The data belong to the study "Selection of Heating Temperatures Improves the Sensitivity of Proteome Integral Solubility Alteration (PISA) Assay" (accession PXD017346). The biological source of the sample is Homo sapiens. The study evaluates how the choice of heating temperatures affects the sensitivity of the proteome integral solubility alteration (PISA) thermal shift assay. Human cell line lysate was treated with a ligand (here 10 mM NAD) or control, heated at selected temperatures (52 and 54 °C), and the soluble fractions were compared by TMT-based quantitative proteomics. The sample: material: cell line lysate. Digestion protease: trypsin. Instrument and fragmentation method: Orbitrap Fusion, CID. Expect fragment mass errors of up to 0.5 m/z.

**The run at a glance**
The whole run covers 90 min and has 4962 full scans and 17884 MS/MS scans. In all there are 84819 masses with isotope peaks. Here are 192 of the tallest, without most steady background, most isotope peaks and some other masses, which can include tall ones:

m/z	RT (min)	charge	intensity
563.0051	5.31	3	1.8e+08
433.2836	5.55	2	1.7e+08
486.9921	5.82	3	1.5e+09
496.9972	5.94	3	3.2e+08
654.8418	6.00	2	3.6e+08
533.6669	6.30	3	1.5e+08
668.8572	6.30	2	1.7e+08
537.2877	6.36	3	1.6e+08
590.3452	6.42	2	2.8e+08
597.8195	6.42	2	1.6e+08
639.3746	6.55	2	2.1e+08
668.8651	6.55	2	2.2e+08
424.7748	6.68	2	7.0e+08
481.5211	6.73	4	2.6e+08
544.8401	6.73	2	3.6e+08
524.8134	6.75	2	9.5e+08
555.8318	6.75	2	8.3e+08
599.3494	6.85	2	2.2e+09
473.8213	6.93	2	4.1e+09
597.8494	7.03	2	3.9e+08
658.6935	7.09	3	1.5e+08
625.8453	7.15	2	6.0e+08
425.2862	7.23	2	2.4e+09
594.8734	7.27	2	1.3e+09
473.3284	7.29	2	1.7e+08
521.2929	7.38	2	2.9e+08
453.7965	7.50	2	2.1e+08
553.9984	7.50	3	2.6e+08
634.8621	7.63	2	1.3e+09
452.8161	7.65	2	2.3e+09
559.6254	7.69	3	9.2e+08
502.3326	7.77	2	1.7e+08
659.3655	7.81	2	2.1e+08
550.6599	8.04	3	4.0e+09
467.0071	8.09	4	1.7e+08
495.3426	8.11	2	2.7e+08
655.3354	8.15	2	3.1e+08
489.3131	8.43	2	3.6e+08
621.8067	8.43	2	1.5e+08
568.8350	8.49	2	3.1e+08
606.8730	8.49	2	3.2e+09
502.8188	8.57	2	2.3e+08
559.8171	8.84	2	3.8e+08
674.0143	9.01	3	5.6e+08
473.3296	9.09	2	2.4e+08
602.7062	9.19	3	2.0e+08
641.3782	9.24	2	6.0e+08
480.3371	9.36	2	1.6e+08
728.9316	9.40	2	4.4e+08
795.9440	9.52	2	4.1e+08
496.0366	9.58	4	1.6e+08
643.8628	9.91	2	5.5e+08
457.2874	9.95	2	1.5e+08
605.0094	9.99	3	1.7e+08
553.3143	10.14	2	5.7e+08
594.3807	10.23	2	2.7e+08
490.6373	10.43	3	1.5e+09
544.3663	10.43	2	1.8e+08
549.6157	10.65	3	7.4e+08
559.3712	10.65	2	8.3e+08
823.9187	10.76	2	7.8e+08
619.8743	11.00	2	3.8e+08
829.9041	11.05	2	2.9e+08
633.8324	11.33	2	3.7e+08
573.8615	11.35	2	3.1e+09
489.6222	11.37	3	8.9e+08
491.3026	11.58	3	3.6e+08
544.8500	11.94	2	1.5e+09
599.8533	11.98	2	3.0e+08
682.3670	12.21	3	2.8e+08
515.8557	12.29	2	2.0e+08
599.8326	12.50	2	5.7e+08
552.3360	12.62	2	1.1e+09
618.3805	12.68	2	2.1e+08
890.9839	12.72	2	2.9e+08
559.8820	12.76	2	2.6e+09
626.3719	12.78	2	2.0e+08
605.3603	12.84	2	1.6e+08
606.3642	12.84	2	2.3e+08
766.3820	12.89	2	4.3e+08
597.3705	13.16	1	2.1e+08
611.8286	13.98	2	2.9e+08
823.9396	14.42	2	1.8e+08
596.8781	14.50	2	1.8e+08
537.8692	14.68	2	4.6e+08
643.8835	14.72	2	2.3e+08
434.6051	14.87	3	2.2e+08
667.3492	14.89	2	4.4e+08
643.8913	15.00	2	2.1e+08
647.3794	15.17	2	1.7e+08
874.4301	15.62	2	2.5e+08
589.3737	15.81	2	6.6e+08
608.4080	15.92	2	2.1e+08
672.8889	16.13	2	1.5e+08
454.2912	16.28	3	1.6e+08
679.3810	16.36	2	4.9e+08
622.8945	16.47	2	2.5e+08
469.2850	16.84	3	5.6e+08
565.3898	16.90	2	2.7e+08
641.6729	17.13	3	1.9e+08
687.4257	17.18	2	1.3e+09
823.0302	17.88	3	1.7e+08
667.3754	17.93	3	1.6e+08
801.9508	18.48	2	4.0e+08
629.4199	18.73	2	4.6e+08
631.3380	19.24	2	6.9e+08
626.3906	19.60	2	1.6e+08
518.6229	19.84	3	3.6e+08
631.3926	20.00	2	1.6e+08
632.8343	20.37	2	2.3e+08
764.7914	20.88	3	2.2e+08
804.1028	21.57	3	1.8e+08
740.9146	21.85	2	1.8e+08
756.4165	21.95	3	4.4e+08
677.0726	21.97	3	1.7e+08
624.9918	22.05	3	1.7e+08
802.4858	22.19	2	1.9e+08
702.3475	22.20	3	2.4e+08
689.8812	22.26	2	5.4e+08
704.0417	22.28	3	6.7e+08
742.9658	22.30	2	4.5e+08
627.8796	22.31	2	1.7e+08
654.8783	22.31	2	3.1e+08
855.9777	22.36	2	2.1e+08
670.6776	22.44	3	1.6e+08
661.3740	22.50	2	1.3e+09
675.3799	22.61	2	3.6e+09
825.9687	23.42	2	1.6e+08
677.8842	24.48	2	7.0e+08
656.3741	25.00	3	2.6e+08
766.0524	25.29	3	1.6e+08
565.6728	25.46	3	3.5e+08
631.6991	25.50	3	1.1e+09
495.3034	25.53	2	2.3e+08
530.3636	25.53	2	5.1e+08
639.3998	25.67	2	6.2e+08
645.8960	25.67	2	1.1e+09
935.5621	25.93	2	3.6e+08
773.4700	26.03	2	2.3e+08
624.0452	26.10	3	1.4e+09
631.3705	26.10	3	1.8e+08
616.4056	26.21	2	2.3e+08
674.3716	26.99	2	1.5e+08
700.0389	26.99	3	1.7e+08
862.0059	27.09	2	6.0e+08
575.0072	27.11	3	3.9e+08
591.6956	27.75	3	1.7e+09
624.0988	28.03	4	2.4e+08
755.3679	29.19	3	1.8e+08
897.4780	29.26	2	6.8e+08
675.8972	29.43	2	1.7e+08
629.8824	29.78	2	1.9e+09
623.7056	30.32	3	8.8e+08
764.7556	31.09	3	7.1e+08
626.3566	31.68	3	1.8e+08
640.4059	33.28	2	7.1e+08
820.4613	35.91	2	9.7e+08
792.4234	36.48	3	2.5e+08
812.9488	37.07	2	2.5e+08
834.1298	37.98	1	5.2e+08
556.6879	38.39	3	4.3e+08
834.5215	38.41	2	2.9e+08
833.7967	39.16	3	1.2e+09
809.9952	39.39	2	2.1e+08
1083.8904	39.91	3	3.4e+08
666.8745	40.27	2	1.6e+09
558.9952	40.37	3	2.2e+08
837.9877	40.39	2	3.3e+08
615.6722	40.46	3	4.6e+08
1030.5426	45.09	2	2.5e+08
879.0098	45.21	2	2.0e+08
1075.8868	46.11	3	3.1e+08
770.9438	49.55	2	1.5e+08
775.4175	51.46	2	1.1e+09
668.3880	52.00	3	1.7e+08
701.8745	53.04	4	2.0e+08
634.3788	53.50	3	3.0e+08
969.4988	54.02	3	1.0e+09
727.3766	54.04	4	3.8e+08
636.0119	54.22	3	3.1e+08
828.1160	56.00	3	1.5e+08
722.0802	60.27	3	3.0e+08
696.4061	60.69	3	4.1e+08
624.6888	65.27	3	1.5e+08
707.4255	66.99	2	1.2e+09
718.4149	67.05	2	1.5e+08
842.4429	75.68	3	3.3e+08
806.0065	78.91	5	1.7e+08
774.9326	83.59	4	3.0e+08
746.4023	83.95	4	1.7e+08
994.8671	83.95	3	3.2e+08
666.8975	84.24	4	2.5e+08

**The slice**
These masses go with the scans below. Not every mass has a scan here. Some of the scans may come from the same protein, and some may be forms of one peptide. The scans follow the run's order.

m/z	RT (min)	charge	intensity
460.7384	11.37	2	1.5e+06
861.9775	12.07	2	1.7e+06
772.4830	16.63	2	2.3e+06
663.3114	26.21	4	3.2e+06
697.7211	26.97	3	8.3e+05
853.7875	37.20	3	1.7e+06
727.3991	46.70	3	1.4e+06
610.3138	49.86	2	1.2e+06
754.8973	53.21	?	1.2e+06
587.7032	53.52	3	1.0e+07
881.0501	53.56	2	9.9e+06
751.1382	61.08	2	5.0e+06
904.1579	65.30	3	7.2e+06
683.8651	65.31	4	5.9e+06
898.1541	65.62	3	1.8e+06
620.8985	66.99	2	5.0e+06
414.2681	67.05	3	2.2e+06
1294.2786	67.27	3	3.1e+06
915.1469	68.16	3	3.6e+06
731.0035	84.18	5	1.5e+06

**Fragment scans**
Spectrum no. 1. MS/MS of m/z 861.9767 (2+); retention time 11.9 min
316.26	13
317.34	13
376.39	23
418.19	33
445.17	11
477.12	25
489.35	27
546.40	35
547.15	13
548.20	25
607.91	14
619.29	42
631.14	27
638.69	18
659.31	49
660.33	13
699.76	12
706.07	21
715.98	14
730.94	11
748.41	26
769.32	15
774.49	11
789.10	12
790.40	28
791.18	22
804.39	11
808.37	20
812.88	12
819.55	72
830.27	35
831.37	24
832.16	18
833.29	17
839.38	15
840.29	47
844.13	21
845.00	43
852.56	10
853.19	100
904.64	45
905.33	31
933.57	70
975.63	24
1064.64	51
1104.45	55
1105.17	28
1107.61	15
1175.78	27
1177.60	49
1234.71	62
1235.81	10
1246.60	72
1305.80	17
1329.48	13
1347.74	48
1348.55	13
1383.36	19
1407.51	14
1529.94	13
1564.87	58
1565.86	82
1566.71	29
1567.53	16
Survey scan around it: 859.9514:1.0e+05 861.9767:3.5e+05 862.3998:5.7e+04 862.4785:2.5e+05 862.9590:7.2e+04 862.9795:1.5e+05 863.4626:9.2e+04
Match: [+229.1629]-STAGIMNAEAATK[+229.1629] (prob. 0.99)
Assigned peaks:
376.39 → y1
477.12 → y2
548.20 → y3
619.29 → y4
748.41 → y5
819.55 → y6
933.57 → y7
1064.64 → y8
1177.60 → y9
1234.71 → y10
1305.80 → y11
317.34 → b1
418.19 → b2
489.35 → b3
546.40 → b4
659.31 → b5
790.40 → b6
904.64 → b7
975.63 → b8
1104.45 → b9
1175.78 → b10
1246.60 → b11
1347.74 → b12
853.19 → parent-H2O 2+
660.33 → b5 13C
1235.81 → y10 13C
1348.55 → b12 13C

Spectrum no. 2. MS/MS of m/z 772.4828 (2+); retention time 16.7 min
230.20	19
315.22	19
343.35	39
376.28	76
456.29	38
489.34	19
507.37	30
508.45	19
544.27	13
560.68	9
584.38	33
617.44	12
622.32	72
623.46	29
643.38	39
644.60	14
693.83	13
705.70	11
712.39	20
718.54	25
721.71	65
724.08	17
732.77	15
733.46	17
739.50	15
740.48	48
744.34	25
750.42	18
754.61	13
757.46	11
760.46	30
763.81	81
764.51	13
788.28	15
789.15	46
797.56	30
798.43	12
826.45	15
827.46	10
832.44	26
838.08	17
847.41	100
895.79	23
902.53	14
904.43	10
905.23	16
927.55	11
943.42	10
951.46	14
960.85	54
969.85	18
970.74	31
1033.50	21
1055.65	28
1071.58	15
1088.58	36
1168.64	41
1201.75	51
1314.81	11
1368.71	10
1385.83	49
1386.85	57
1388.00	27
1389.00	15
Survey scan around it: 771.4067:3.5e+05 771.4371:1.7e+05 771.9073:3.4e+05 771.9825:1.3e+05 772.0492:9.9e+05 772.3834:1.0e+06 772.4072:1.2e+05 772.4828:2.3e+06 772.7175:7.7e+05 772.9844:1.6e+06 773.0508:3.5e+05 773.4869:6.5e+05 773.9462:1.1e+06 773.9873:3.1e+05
Match: [+229.1629]-LLQQNTQLK[+229.1629] (prob. 0.99)
Assigned peaks:
376.28 → y1
489.34 → y2
617.44 → y3
718.54 → y4
832.44 → y5
1088.58 → y7
1201.75 → y8
343.35 → b1
456.29 → b2
584.38 → b3
712.39 → b4
826.45 → b5
927.55 → b6
1055.65 → b7
1168.64 → b8
1071.58 → y7-NH3
315.22 → a1
763.81 → parent-H2O 2+
827.46 → b5 13C

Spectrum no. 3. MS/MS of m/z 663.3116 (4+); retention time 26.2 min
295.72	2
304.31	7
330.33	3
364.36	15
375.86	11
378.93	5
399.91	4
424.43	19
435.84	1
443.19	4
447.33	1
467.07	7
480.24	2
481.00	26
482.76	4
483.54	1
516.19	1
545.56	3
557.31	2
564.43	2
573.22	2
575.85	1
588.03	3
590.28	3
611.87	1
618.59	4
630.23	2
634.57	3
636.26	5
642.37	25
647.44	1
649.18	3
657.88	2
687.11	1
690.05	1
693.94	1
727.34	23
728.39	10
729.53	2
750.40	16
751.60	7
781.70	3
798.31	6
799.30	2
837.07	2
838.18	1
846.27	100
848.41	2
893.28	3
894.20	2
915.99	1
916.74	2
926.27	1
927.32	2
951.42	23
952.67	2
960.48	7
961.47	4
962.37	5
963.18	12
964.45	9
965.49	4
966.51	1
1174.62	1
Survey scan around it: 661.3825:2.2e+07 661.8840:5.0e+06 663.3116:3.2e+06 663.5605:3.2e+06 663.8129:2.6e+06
Match: [+229.1629]-VNFC[+57.0215]PLPSEQC[+57.0215]YQAPGGPEDR (prob. 0.99)
Assigned peaks:
573.22 → y5
727.34 → y7
364.36 → y7 2+
798.31 → y8
846.27 → y15 2+
951.42 → y17 2+
443.19 → b2
590.28 → b3
750.40 → b4
375.86 → b4 2+
424.43 → b5 2+
960.48 → b6
481.00 → b6 2+
962.37 → b14 2+
728.39 → y7 13C
799.30 → y8 13C
961.47 → b6 13C

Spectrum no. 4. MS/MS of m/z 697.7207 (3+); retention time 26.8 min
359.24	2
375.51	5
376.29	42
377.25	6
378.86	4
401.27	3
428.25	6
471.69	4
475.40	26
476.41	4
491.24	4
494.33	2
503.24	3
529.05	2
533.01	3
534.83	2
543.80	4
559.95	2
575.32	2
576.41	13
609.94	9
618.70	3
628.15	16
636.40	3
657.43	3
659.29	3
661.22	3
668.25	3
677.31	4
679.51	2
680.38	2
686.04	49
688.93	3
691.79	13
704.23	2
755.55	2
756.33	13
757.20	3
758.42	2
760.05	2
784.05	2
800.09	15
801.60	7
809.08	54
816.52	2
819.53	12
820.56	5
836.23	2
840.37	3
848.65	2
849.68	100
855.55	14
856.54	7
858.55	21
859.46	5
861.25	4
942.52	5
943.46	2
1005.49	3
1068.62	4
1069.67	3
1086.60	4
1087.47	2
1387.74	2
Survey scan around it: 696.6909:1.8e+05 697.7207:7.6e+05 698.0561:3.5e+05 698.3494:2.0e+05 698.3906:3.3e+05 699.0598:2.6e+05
Match: [+229.1629]-GEQLVVSGSWDQTVK[+229.1629] (prob. 0.99)
Assigned peaks:
376.29 → y1
475.40 → y2
576.41 → y3
819.53 → y5
1005.49 → y6
657.43 → b4
756.33 → b5
855.55 → b6
942.52 → b7
1086.60 → b9
543.80 → b9 2+
1387.74 → b11
809.08 → b13 2+
858.55 → b14 2+
359.24 → y1-NH3
609.94 → y9-H2O 2+
1068.62 → b9-H2O
534.83 → b9-H2O 2+
628.15 → b10-H2O 2+
800.09 → b13-H2O 2+
849.68 → b14-H2O 2+
691.79 → parent-H2O 3+
377.25 → y1 13C
476.41 → y2 13C
757.20 → b5 13C
820.56 → y5 13C
856.54 → b6 13C
943.46 → b7 13C
1069.67 → b9-H2O 13C
1087.47 → b9 13C

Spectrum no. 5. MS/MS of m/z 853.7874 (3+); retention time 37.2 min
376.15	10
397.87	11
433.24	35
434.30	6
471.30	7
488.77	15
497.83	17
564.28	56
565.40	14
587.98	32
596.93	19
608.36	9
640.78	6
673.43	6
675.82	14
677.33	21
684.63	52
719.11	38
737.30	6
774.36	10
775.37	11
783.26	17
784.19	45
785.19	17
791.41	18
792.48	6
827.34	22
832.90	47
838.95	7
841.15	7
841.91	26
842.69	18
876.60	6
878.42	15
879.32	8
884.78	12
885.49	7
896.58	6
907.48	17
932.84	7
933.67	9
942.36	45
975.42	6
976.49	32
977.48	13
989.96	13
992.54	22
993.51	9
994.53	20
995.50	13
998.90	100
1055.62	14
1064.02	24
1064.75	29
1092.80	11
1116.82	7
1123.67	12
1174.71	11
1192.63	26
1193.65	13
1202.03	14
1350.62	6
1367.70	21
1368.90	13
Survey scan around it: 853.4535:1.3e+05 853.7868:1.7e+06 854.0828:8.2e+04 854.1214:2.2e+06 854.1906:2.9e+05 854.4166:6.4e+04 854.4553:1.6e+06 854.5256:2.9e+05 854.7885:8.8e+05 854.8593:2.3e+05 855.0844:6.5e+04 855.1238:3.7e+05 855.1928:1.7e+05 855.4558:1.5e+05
Match: [+229.1629]-LGAHEGLSPTPFMNSNLMGK[+229.1629] (prob. 0.99)
Assigned peaks:
376.15 → y1
433.24 → y2
564.28 → y3
677.33 → y4
791.41 → y5
878.42 → y6
992.54 → y7
1123.67 → y8
1367.70 → y10
684.63 → y10 2+
783.26 → y12 2+
827.34 → y13 2+
976.49 → y16 2+
471.30 → b3
608.36 → b4
737.30 → b5
397.87 → b6 2+
907.48 → b7
994.53 → b8
497.83 → b8 2+
1192.63 → b10
596.93 → b10 2+
719.11 → b12 2+
784.19 → b13 2+
841.91 → b14 2+
884.78 → b15 2+
942.36 → b16 2+
998.90 → b17 2+
1064.02 → b18 2+
1092.80 → b19 2+
975.42 → y7-NH3
1350.62 → y10-NH3
587.98 → b10-H2O 2+
932.84 → b16-H2O 2+
774.36 → y5-NH3 or y12-H2O 2+
832.90 → b14-H2O 2+ or b14-NH3 2+
989.96 → b17-NH3 2+ or b17-H2O 2+
434.30 → y2 13C
565.40 → y3 13C
792.48 → y5 13C
879.32 → y6 13C
993.51 → y7 13C
995.50 → b8 13C
1193.65 → b10 13C

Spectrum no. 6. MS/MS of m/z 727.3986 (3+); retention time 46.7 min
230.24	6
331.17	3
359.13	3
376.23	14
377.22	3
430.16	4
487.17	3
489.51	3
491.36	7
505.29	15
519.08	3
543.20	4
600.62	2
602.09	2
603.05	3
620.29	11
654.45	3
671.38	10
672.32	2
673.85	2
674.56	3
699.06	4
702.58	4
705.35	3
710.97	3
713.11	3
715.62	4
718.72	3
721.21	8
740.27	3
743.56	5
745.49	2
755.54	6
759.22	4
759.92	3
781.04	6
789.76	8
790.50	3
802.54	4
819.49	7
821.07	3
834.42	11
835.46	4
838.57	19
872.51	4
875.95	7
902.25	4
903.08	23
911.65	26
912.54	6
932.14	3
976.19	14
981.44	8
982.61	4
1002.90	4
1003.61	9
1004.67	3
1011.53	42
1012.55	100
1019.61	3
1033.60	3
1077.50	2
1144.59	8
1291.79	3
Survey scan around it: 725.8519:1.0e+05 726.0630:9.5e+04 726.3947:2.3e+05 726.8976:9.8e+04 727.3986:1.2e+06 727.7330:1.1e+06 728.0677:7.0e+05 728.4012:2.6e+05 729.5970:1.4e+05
Match: [+229.1629]-EALQYFYFLRDEK[+229.1629] (prob. 0.99)
Assigned peaks:
376.23 → y1
505.29 → y2
620.29 → y3
673.85 → y8 2+
755.54 → y9 2+
819.49 → y10 2+
875.95 → y11 2+
911.65 → y12 2+
430.16 → b2
671.38 → b4
834.42 → b5
981.44 → b6
491.36 → b6 2+
1144.59 → b7
781.04 → b10 2+
838.57 → b11 2+
903.08 → b12 2+
872.51 → y5-NH3
331.17 → a1
377.22 → y1 13C
672.32 → b4 13C
835.46 → b5 13C
982.61 → b6 13C

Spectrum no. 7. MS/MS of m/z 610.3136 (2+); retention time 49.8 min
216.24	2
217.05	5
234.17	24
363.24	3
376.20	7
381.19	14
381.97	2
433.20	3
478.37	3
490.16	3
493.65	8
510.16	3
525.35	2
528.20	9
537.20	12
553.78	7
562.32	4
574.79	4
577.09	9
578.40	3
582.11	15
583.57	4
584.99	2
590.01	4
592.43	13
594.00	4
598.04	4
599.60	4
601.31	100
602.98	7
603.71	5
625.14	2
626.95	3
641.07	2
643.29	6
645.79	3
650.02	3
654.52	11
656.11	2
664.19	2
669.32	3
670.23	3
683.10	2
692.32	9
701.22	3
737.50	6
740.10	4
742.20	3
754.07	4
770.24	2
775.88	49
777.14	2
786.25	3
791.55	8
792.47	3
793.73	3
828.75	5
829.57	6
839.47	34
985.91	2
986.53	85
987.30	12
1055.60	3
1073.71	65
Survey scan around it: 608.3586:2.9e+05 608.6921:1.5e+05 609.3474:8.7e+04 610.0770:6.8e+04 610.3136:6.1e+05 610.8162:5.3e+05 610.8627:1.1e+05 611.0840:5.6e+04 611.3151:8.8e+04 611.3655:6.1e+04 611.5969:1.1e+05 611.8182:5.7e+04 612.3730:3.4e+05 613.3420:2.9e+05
Match: [+229.1629]-TFVDFFSQ (prob. 0.99)
Assigned peaks:
234.17 → y2
381.19 → y3
528.20 → y4
643.29 → y5
478.37 → b2
692.32 → b4
839.47 → b5
986.53 → b6
1073.71 → b7
217.05 → y2-NH3
363.24 → y3-H2O
510.16 → y4-H2O
1055.60 → b7-H2O
601.31 → parent-H2O 2+

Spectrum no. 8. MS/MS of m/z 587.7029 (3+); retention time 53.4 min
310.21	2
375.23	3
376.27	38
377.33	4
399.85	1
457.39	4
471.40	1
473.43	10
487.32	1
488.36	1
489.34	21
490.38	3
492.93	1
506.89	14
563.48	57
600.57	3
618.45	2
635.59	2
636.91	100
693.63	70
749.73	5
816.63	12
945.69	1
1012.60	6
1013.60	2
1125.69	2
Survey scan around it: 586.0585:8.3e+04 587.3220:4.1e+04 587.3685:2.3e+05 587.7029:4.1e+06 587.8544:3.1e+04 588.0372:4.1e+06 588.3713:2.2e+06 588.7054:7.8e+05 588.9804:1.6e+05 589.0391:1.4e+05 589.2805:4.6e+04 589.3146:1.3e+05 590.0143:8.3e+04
Match: [+229.1629]-SAVLSEPVLFLK[+229.1629] (prob. 0.90)
Assigned peaks:
376.27 → y1
489.34 → y2
749.73 → y4
375.23 → y4 2+
945.69 → y6
473.43 → y6 2+
487.32 → b3
600.57 → b4
816.63 → b6
457.39 → b7 2+
1012.60 → b8
506.89 → b8 2+
1125.69 → b9
563.48 → b9 2+
636.91 → b10 2+
693.63 → b11 2+
377.33 → y1 13C
490.38 → y2 13C
1013.60 → b8 13C

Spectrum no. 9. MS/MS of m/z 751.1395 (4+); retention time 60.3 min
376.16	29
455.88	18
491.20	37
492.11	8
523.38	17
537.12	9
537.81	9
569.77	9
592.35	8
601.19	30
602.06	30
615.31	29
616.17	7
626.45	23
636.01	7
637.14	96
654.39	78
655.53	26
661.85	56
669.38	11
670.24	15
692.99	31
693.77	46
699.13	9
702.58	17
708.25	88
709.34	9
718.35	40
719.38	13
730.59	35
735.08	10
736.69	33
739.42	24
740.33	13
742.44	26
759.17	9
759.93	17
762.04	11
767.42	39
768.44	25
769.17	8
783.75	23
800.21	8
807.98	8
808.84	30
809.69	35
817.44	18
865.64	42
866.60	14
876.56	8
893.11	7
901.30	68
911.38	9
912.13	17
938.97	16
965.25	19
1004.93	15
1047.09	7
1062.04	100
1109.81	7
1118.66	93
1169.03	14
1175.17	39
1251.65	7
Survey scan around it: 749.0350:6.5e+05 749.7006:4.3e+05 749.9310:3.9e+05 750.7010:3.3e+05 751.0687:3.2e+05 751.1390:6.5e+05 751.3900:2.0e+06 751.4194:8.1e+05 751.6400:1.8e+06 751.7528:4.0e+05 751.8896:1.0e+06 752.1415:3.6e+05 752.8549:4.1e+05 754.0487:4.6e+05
Match: [+229.1629]-VHTVEDYQAIVDAEWNILYDK[+229.1629] with a sodium ion in place of a proton (+21.982 Da); the site is not settled (prob. 0.90)
Assigned peaks:
376.16 → y1
491.20 → y2
654.39 → y3
767.42 → y4
808.84 → y11 2+
865.64 → y12 2+
901.30 → y13 2+
965.25 → y14 2+
1169.03 → y17 2+
455.88 → b6 2+
601.19 → b8 2+
693.77 → b10 2+
911.38 → b14 2+
1004.93 → b15 2+
492.11 → y2 13C
655.53 → y3 13C
768.44 → y4 13C

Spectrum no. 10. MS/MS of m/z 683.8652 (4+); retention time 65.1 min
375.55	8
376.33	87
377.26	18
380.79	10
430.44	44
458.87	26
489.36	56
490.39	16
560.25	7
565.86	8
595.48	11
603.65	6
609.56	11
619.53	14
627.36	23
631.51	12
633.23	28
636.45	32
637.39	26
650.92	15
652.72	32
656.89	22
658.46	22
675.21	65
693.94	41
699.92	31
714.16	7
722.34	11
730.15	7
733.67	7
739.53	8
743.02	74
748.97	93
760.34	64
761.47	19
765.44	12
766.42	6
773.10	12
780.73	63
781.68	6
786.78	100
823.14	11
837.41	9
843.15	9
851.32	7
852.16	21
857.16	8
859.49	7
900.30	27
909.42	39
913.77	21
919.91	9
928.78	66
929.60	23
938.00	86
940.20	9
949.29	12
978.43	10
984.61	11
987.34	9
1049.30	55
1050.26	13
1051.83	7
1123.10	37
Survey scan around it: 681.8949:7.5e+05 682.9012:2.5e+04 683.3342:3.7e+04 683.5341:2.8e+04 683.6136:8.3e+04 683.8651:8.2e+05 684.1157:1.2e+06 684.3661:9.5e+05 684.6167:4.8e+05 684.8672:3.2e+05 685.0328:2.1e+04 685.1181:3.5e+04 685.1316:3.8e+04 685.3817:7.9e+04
Match: unidentified

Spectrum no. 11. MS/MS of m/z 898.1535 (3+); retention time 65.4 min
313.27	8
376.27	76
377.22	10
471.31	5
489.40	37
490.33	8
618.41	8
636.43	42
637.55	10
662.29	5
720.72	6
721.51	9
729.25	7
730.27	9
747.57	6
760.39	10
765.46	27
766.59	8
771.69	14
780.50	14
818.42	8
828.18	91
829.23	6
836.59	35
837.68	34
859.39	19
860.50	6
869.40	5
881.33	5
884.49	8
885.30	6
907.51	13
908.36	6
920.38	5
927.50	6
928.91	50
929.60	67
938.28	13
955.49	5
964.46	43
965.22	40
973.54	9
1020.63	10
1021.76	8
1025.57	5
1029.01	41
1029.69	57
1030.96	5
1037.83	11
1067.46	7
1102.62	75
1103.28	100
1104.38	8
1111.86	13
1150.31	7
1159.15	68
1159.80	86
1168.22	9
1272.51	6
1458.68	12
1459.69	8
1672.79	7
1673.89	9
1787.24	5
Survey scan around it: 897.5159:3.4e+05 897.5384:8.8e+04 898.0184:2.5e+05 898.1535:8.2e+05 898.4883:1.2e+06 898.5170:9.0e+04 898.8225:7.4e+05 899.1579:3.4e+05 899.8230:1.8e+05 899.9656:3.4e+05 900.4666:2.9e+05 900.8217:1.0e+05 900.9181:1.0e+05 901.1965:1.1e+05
Match: [+229.1629]-SQDAEVGDGTT[-18.0106]SVTLLAAEFLK[+229.1629] (prob. 0.25); [+229.1629]-SQDAEVGDGT[-18.0106]TSVTLLAAEFLK[+229.1629] (prob. 0.25); [+229.1629]-SQDAEVGD[-18.0106]GTTSVTLLAAEFLK[+229.1629] (prob. 0.15); [+229.1629]-SQDAEVGDGTTS[-18.0106]VTLLAAEFLK[+229.1629] (prob. 0.15)
Assigned peaks, assuming the first:
376.27 → y1
489.40 → y2
636.43 → y3
765.46 → y4
836.59 → y5
907.51 → y6
1020.63 → y7
760.39 → b5
859.39 → b6
1272.51 → b11
1458.68 → b13
730.27 → b13 2+
780.50 → b14 2+
1672.79 → b15
928.91 → b17 2+
964.46 → b18 2+
1029.01 → b19 2+
1102.62 → b20 2+
1159.15 → b21 2+
471.31 → y2-H2O
618.41 → y3-H2O
747.57 → y4-H2O
818.42 → y5-H2O
828.18 → b15-H2O 2+
884.49 → b16-H2O 2+
955.49 → b18-H2O 2+
1150.31 → b21-H2O 2+
377.22 → y1 13C
490.33 → y2 13C
637.55 → y3 13C
766.59 → y4 13C
860.50 → b6 13C
908.36 → y6 13C
1021.76 → y7 13C
1459.69 → b13 13C
1673.89 → b15 13C

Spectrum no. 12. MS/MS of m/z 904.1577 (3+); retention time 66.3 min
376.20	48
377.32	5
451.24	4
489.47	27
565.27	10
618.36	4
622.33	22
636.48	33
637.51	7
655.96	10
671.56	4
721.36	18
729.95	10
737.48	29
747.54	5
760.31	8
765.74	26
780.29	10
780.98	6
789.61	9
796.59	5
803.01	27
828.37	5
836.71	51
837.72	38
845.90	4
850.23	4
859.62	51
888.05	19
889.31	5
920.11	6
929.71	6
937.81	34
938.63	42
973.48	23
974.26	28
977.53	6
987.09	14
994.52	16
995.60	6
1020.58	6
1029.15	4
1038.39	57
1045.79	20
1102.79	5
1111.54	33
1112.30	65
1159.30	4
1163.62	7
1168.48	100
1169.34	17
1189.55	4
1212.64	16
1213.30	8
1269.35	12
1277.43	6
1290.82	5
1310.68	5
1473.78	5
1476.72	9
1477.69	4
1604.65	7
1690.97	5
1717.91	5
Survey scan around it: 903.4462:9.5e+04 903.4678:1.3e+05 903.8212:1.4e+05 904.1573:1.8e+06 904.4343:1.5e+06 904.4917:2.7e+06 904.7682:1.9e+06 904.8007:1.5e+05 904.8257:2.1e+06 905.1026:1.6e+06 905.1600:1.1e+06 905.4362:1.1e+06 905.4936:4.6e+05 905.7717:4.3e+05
Match: [+229.1629]-SQDAEVGDGTTSVTLLAAEFLK[+229.1629] (prob. 0.99)
Assigned peaks:
376.20 → y1
489.47 → y2
636.48 → y3
765.74 → y4
836.71 → y5
1020.58 → y7
760.31 → b5
859.62 → b6
1189.55 → b10
1290.82 → b11
1476.72 → b13
789.61 → b14 2+
1690.97 → b15
845.90 → b15 2+
937.81 → b17 2+
973.48 → b18 2+
1038.39 → b19 2+
1111.54 → b20 2+
1168.48 → b21 2+
747.54 → y4-H2O
803.01 → y13-H2O 2+
889.31 → y15-H2O 2+
729.95 → b13-H2O 2+
1029.15 → b19-H2O 2+
1102.79 → b20-H2O 2+
1159.30 → b21-H2O 2+
377.32 → y1 13C
637.51 → y3 13C
1477.69 → b13 13C

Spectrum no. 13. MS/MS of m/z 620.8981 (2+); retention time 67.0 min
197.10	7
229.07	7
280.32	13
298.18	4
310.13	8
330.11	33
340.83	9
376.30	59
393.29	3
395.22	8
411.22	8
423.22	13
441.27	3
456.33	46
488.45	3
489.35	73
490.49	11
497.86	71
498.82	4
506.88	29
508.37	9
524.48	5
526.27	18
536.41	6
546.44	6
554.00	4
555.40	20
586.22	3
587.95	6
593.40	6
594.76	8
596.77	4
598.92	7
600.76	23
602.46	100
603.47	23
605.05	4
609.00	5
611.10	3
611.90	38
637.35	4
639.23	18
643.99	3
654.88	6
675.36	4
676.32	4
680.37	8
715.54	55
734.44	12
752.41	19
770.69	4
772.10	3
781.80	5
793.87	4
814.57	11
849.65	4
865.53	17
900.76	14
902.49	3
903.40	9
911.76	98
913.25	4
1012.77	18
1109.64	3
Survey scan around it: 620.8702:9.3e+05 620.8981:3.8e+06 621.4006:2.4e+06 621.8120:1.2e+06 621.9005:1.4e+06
Match: MPTPVILLK[+229.1629] (prob. 0.99)
Assigned peaks:
376.30 → y1
489.35 → y2
602.46 → y3
715.54 → y4
814.57 → y5
911.76 → y6
456.33 → y6 2+
1012.77 → y7
506.88 → y7 2+
555.40 → y8 2+
229.07 → b2
330.11 → b3
526.27 → b5
639.23 → b6
752.41 → b7
865.53 → b8
497.86 → y7-H2O 2+
734.44 → b7-H2O
611.90 → parent-H2O 2+
490.49 → y2 13C
603.47 → y3 13C

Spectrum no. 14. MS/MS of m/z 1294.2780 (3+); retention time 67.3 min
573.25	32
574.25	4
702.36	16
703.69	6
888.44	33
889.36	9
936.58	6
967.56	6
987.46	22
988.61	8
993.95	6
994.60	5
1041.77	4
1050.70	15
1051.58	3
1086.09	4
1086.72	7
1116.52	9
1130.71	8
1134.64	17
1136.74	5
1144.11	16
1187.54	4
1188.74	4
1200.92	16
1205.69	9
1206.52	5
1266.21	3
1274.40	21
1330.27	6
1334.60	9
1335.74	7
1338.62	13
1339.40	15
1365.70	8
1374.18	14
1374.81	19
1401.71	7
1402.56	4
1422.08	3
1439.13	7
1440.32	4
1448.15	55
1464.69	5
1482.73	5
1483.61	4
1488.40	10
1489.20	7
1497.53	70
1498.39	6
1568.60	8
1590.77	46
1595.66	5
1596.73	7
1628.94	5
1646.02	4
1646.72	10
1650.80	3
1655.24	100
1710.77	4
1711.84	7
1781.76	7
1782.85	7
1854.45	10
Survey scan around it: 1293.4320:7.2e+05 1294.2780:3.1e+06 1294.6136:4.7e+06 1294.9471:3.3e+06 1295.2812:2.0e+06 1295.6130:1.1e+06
Match: [+229.1629]-HAQGGTWYGVDINNEDIADNFEAFVWEPAMVR (prob. 0.99)
Assigned peaks:
573.25 → y5
702.36 → y6
888.44 → y7
987.46 → y8
1134.64 → y9
1205.69 → y10
1334.60 → y11
1595.66 → y13
1710.77 → y14
1781.76 → y15
967.56 → b7
1130.71 → b8
1187.54 → b9
1401.71 → b11
1628.94 → b13
936.58 → b15 2+
993.95 → b16 2+
1050.70 → b17 2+
1086.09 → b18 2+
1200.92 → b20 2+
1274.40 → b21 2+
1374.18 → b23 2+
1448.15 → b24 2+
1497.53 → b25 2+
1655.24 → b27 2+
1116.52 → y9-H2O
1464.69 → y12-NH3
1488.40 → b25-H2O 2+
1338.62 → b22 2+ or y23-H2O 2+
574.25 → y5 13C
889.36 → y7 13C
988.61 → y8 13C
1206.52 → y10 13C
1335.74 → y11 13C
1402.56 → b11 13C
1782.85 → y15 13C

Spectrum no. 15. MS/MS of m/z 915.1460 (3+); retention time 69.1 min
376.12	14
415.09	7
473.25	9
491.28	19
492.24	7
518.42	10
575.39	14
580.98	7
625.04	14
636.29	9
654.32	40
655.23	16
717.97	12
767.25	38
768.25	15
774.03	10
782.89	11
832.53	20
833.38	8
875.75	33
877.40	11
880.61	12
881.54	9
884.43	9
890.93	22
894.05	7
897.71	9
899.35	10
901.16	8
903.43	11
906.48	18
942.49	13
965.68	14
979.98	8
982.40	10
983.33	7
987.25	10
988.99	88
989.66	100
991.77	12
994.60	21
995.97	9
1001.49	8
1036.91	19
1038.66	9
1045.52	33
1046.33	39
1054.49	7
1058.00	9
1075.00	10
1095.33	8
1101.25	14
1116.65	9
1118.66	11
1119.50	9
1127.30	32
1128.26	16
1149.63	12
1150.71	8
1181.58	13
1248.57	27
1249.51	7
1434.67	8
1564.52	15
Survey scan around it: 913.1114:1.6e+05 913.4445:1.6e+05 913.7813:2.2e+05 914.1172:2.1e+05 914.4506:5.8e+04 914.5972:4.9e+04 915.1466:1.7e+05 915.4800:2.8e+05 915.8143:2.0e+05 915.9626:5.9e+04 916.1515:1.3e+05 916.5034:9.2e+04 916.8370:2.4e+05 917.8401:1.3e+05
Relative to scan 9, this peptide measures about 258.11 Da lighter. The peaks in common include scan 9's y1, y2, y3 and y4. Moved by the same mass, divided by the ion's charge: scan 9's b15 2+ to 875.75 (b13 2+ here).
Match: [+229.1629]-TVEDYQAIVDAEWNILYDK[+229.1629] (prob. 0.99)
Assigned peaks:
376.12 → y1
491.28 → y2
654.32 → y3
767.25 → y4
880.61 → y5
994.60 → y6
1149.63 → b8
1248.57 → b9
625.04 → b9 2+
1434.67 → b11
717.97 → b11 2+
782.89 → b12 2+
875.75 → b13 2+
988.99 → b15 2+
1045.52 → b16 2+
1127.30 → b17 2+
473.25 → y2-H2O
636.29 → y3-H2O
979.98 → b15-H2O 2+
492.24 → y2 13C
655.23 → y3 13C
768.25 → y4 13C
881.54 → y5 13C
1150.71 → b8 13C
1249.51 → b9 13C

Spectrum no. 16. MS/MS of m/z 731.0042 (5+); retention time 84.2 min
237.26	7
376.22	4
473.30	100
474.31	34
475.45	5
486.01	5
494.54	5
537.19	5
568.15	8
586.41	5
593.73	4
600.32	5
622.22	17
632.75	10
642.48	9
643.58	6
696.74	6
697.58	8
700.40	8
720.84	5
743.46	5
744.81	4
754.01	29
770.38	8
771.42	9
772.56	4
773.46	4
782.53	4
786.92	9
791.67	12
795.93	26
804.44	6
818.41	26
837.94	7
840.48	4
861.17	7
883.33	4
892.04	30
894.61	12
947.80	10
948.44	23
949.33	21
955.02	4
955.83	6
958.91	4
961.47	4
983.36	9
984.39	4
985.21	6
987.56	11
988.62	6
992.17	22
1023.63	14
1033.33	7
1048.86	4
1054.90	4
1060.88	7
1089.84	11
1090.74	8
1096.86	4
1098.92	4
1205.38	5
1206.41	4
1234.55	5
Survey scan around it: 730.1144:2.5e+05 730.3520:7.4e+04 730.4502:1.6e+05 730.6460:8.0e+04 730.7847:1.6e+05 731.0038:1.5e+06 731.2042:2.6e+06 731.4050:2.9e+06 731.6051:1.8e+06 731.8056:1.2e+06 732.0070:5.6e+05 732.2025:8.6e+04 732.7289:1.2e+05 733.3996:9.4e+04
Match: [+229.1629]-LEGLTDEFEELEFLSTINVGLTSIANLPK[+229.1629] (prob. 0.90)
Assigned peaks:
376.22 → y1
473.30 → y2
586.41 → y3
700.40 → y4
771.42 → y5
642.48 → b4
743.46 → b5
987.56 → b7
948.44 → b14 2+
840.48 → b6-H2O
474.31 → y2 13C
772.56 → y5 13C
988.62 → b7 13C

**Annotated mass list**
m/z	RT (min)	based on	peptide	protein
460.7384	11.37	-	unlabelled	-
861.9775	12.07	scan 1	[+229.1629]-STAGIMNAEAATK[+229.1629]	MAP7D3
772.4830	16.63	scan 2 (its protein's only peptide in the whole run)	[+229.1629]-LLQQNTQLK[+229.1629]	TFAP4 (rests on one peptide)
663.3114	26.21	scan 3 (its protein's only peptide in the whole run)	[+229.1629]-VNFC[+57.0215]PLPSEQC[+57.0215]YQAPGGPEDR	TRIP6 (rests on one peptide)
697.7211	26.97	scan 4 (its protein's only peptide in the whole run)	[+229.1629]-GEQLVVSGSWDQTVK[+229.1629]	PEX7 (rests on one peptide)
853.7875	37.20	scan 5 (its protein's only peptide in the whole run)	[+229.1629]-LGAHEGLSPTPFMNSNLMGK[+229.1629]	TCF12 (rests on one peptide)
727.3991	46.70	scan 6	[+229.1629]-EALQYFYFLRDEK[+229.1629]	NUP93
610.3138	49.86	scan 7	[+229.1629]-TFVDFFSQ	HSD17B12
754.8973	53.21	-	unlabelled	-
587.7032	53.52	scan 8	[+229.1629]-SAVLSEPVLFLK[+229.1629]	-
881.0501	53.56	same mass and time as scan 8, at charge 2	[+229.1629]-SAVLSEPVLFLK[+229.1629]	-
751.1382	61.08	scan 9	[+229.1629]-VHTVEDYQAIVDAEWNILYDK[+229.1629] plus a sodium ion in place of a proton (+21.982 Da), site not determined	CCT7
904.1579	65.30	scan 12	[+229.1629]-SQDAEVGDGTTSVTLLAAEFLK[+229.1629]	CCT7
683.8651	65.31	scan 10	unlabelled	-
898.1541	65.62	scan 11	[+229.1629]-SQDAEVGDGTT[-18.0106]SVTLLAAEFLK[+229.1629] (only a guess)	CCT7, if the peptide is right
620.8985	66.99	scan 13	MPTPVILLK[+229.1629]	CCT7
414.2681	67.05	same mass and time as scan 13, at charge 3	MPTPVILLK[+229.1629]	CCT7
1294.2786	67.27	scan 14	[+229.1629]-HAQGGTWYGVDINNEDIADNFEAFVWEPAMVR	CCT7
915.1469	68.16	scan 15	[+229.1629]-TVEDYQAIVDAEWNILYDK[+229.1629]	CCT7
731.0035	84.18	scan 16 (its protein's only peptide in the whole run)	[+229.1629]-LEGLTDEFEELEFLSTINVGLTSIANLPK[+229.1629]	ANP32A (rests on one peptide)

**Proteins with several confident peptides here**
- Scans 9, 12, 13, 14 and 15: 5 peptides of T-complex protein 1 subunit eta (CCT7, Q99832). These scans cover residues 2-10, 85-106, 257-277 and 468-499 of its 543 residues. Scan 11 may belong here too.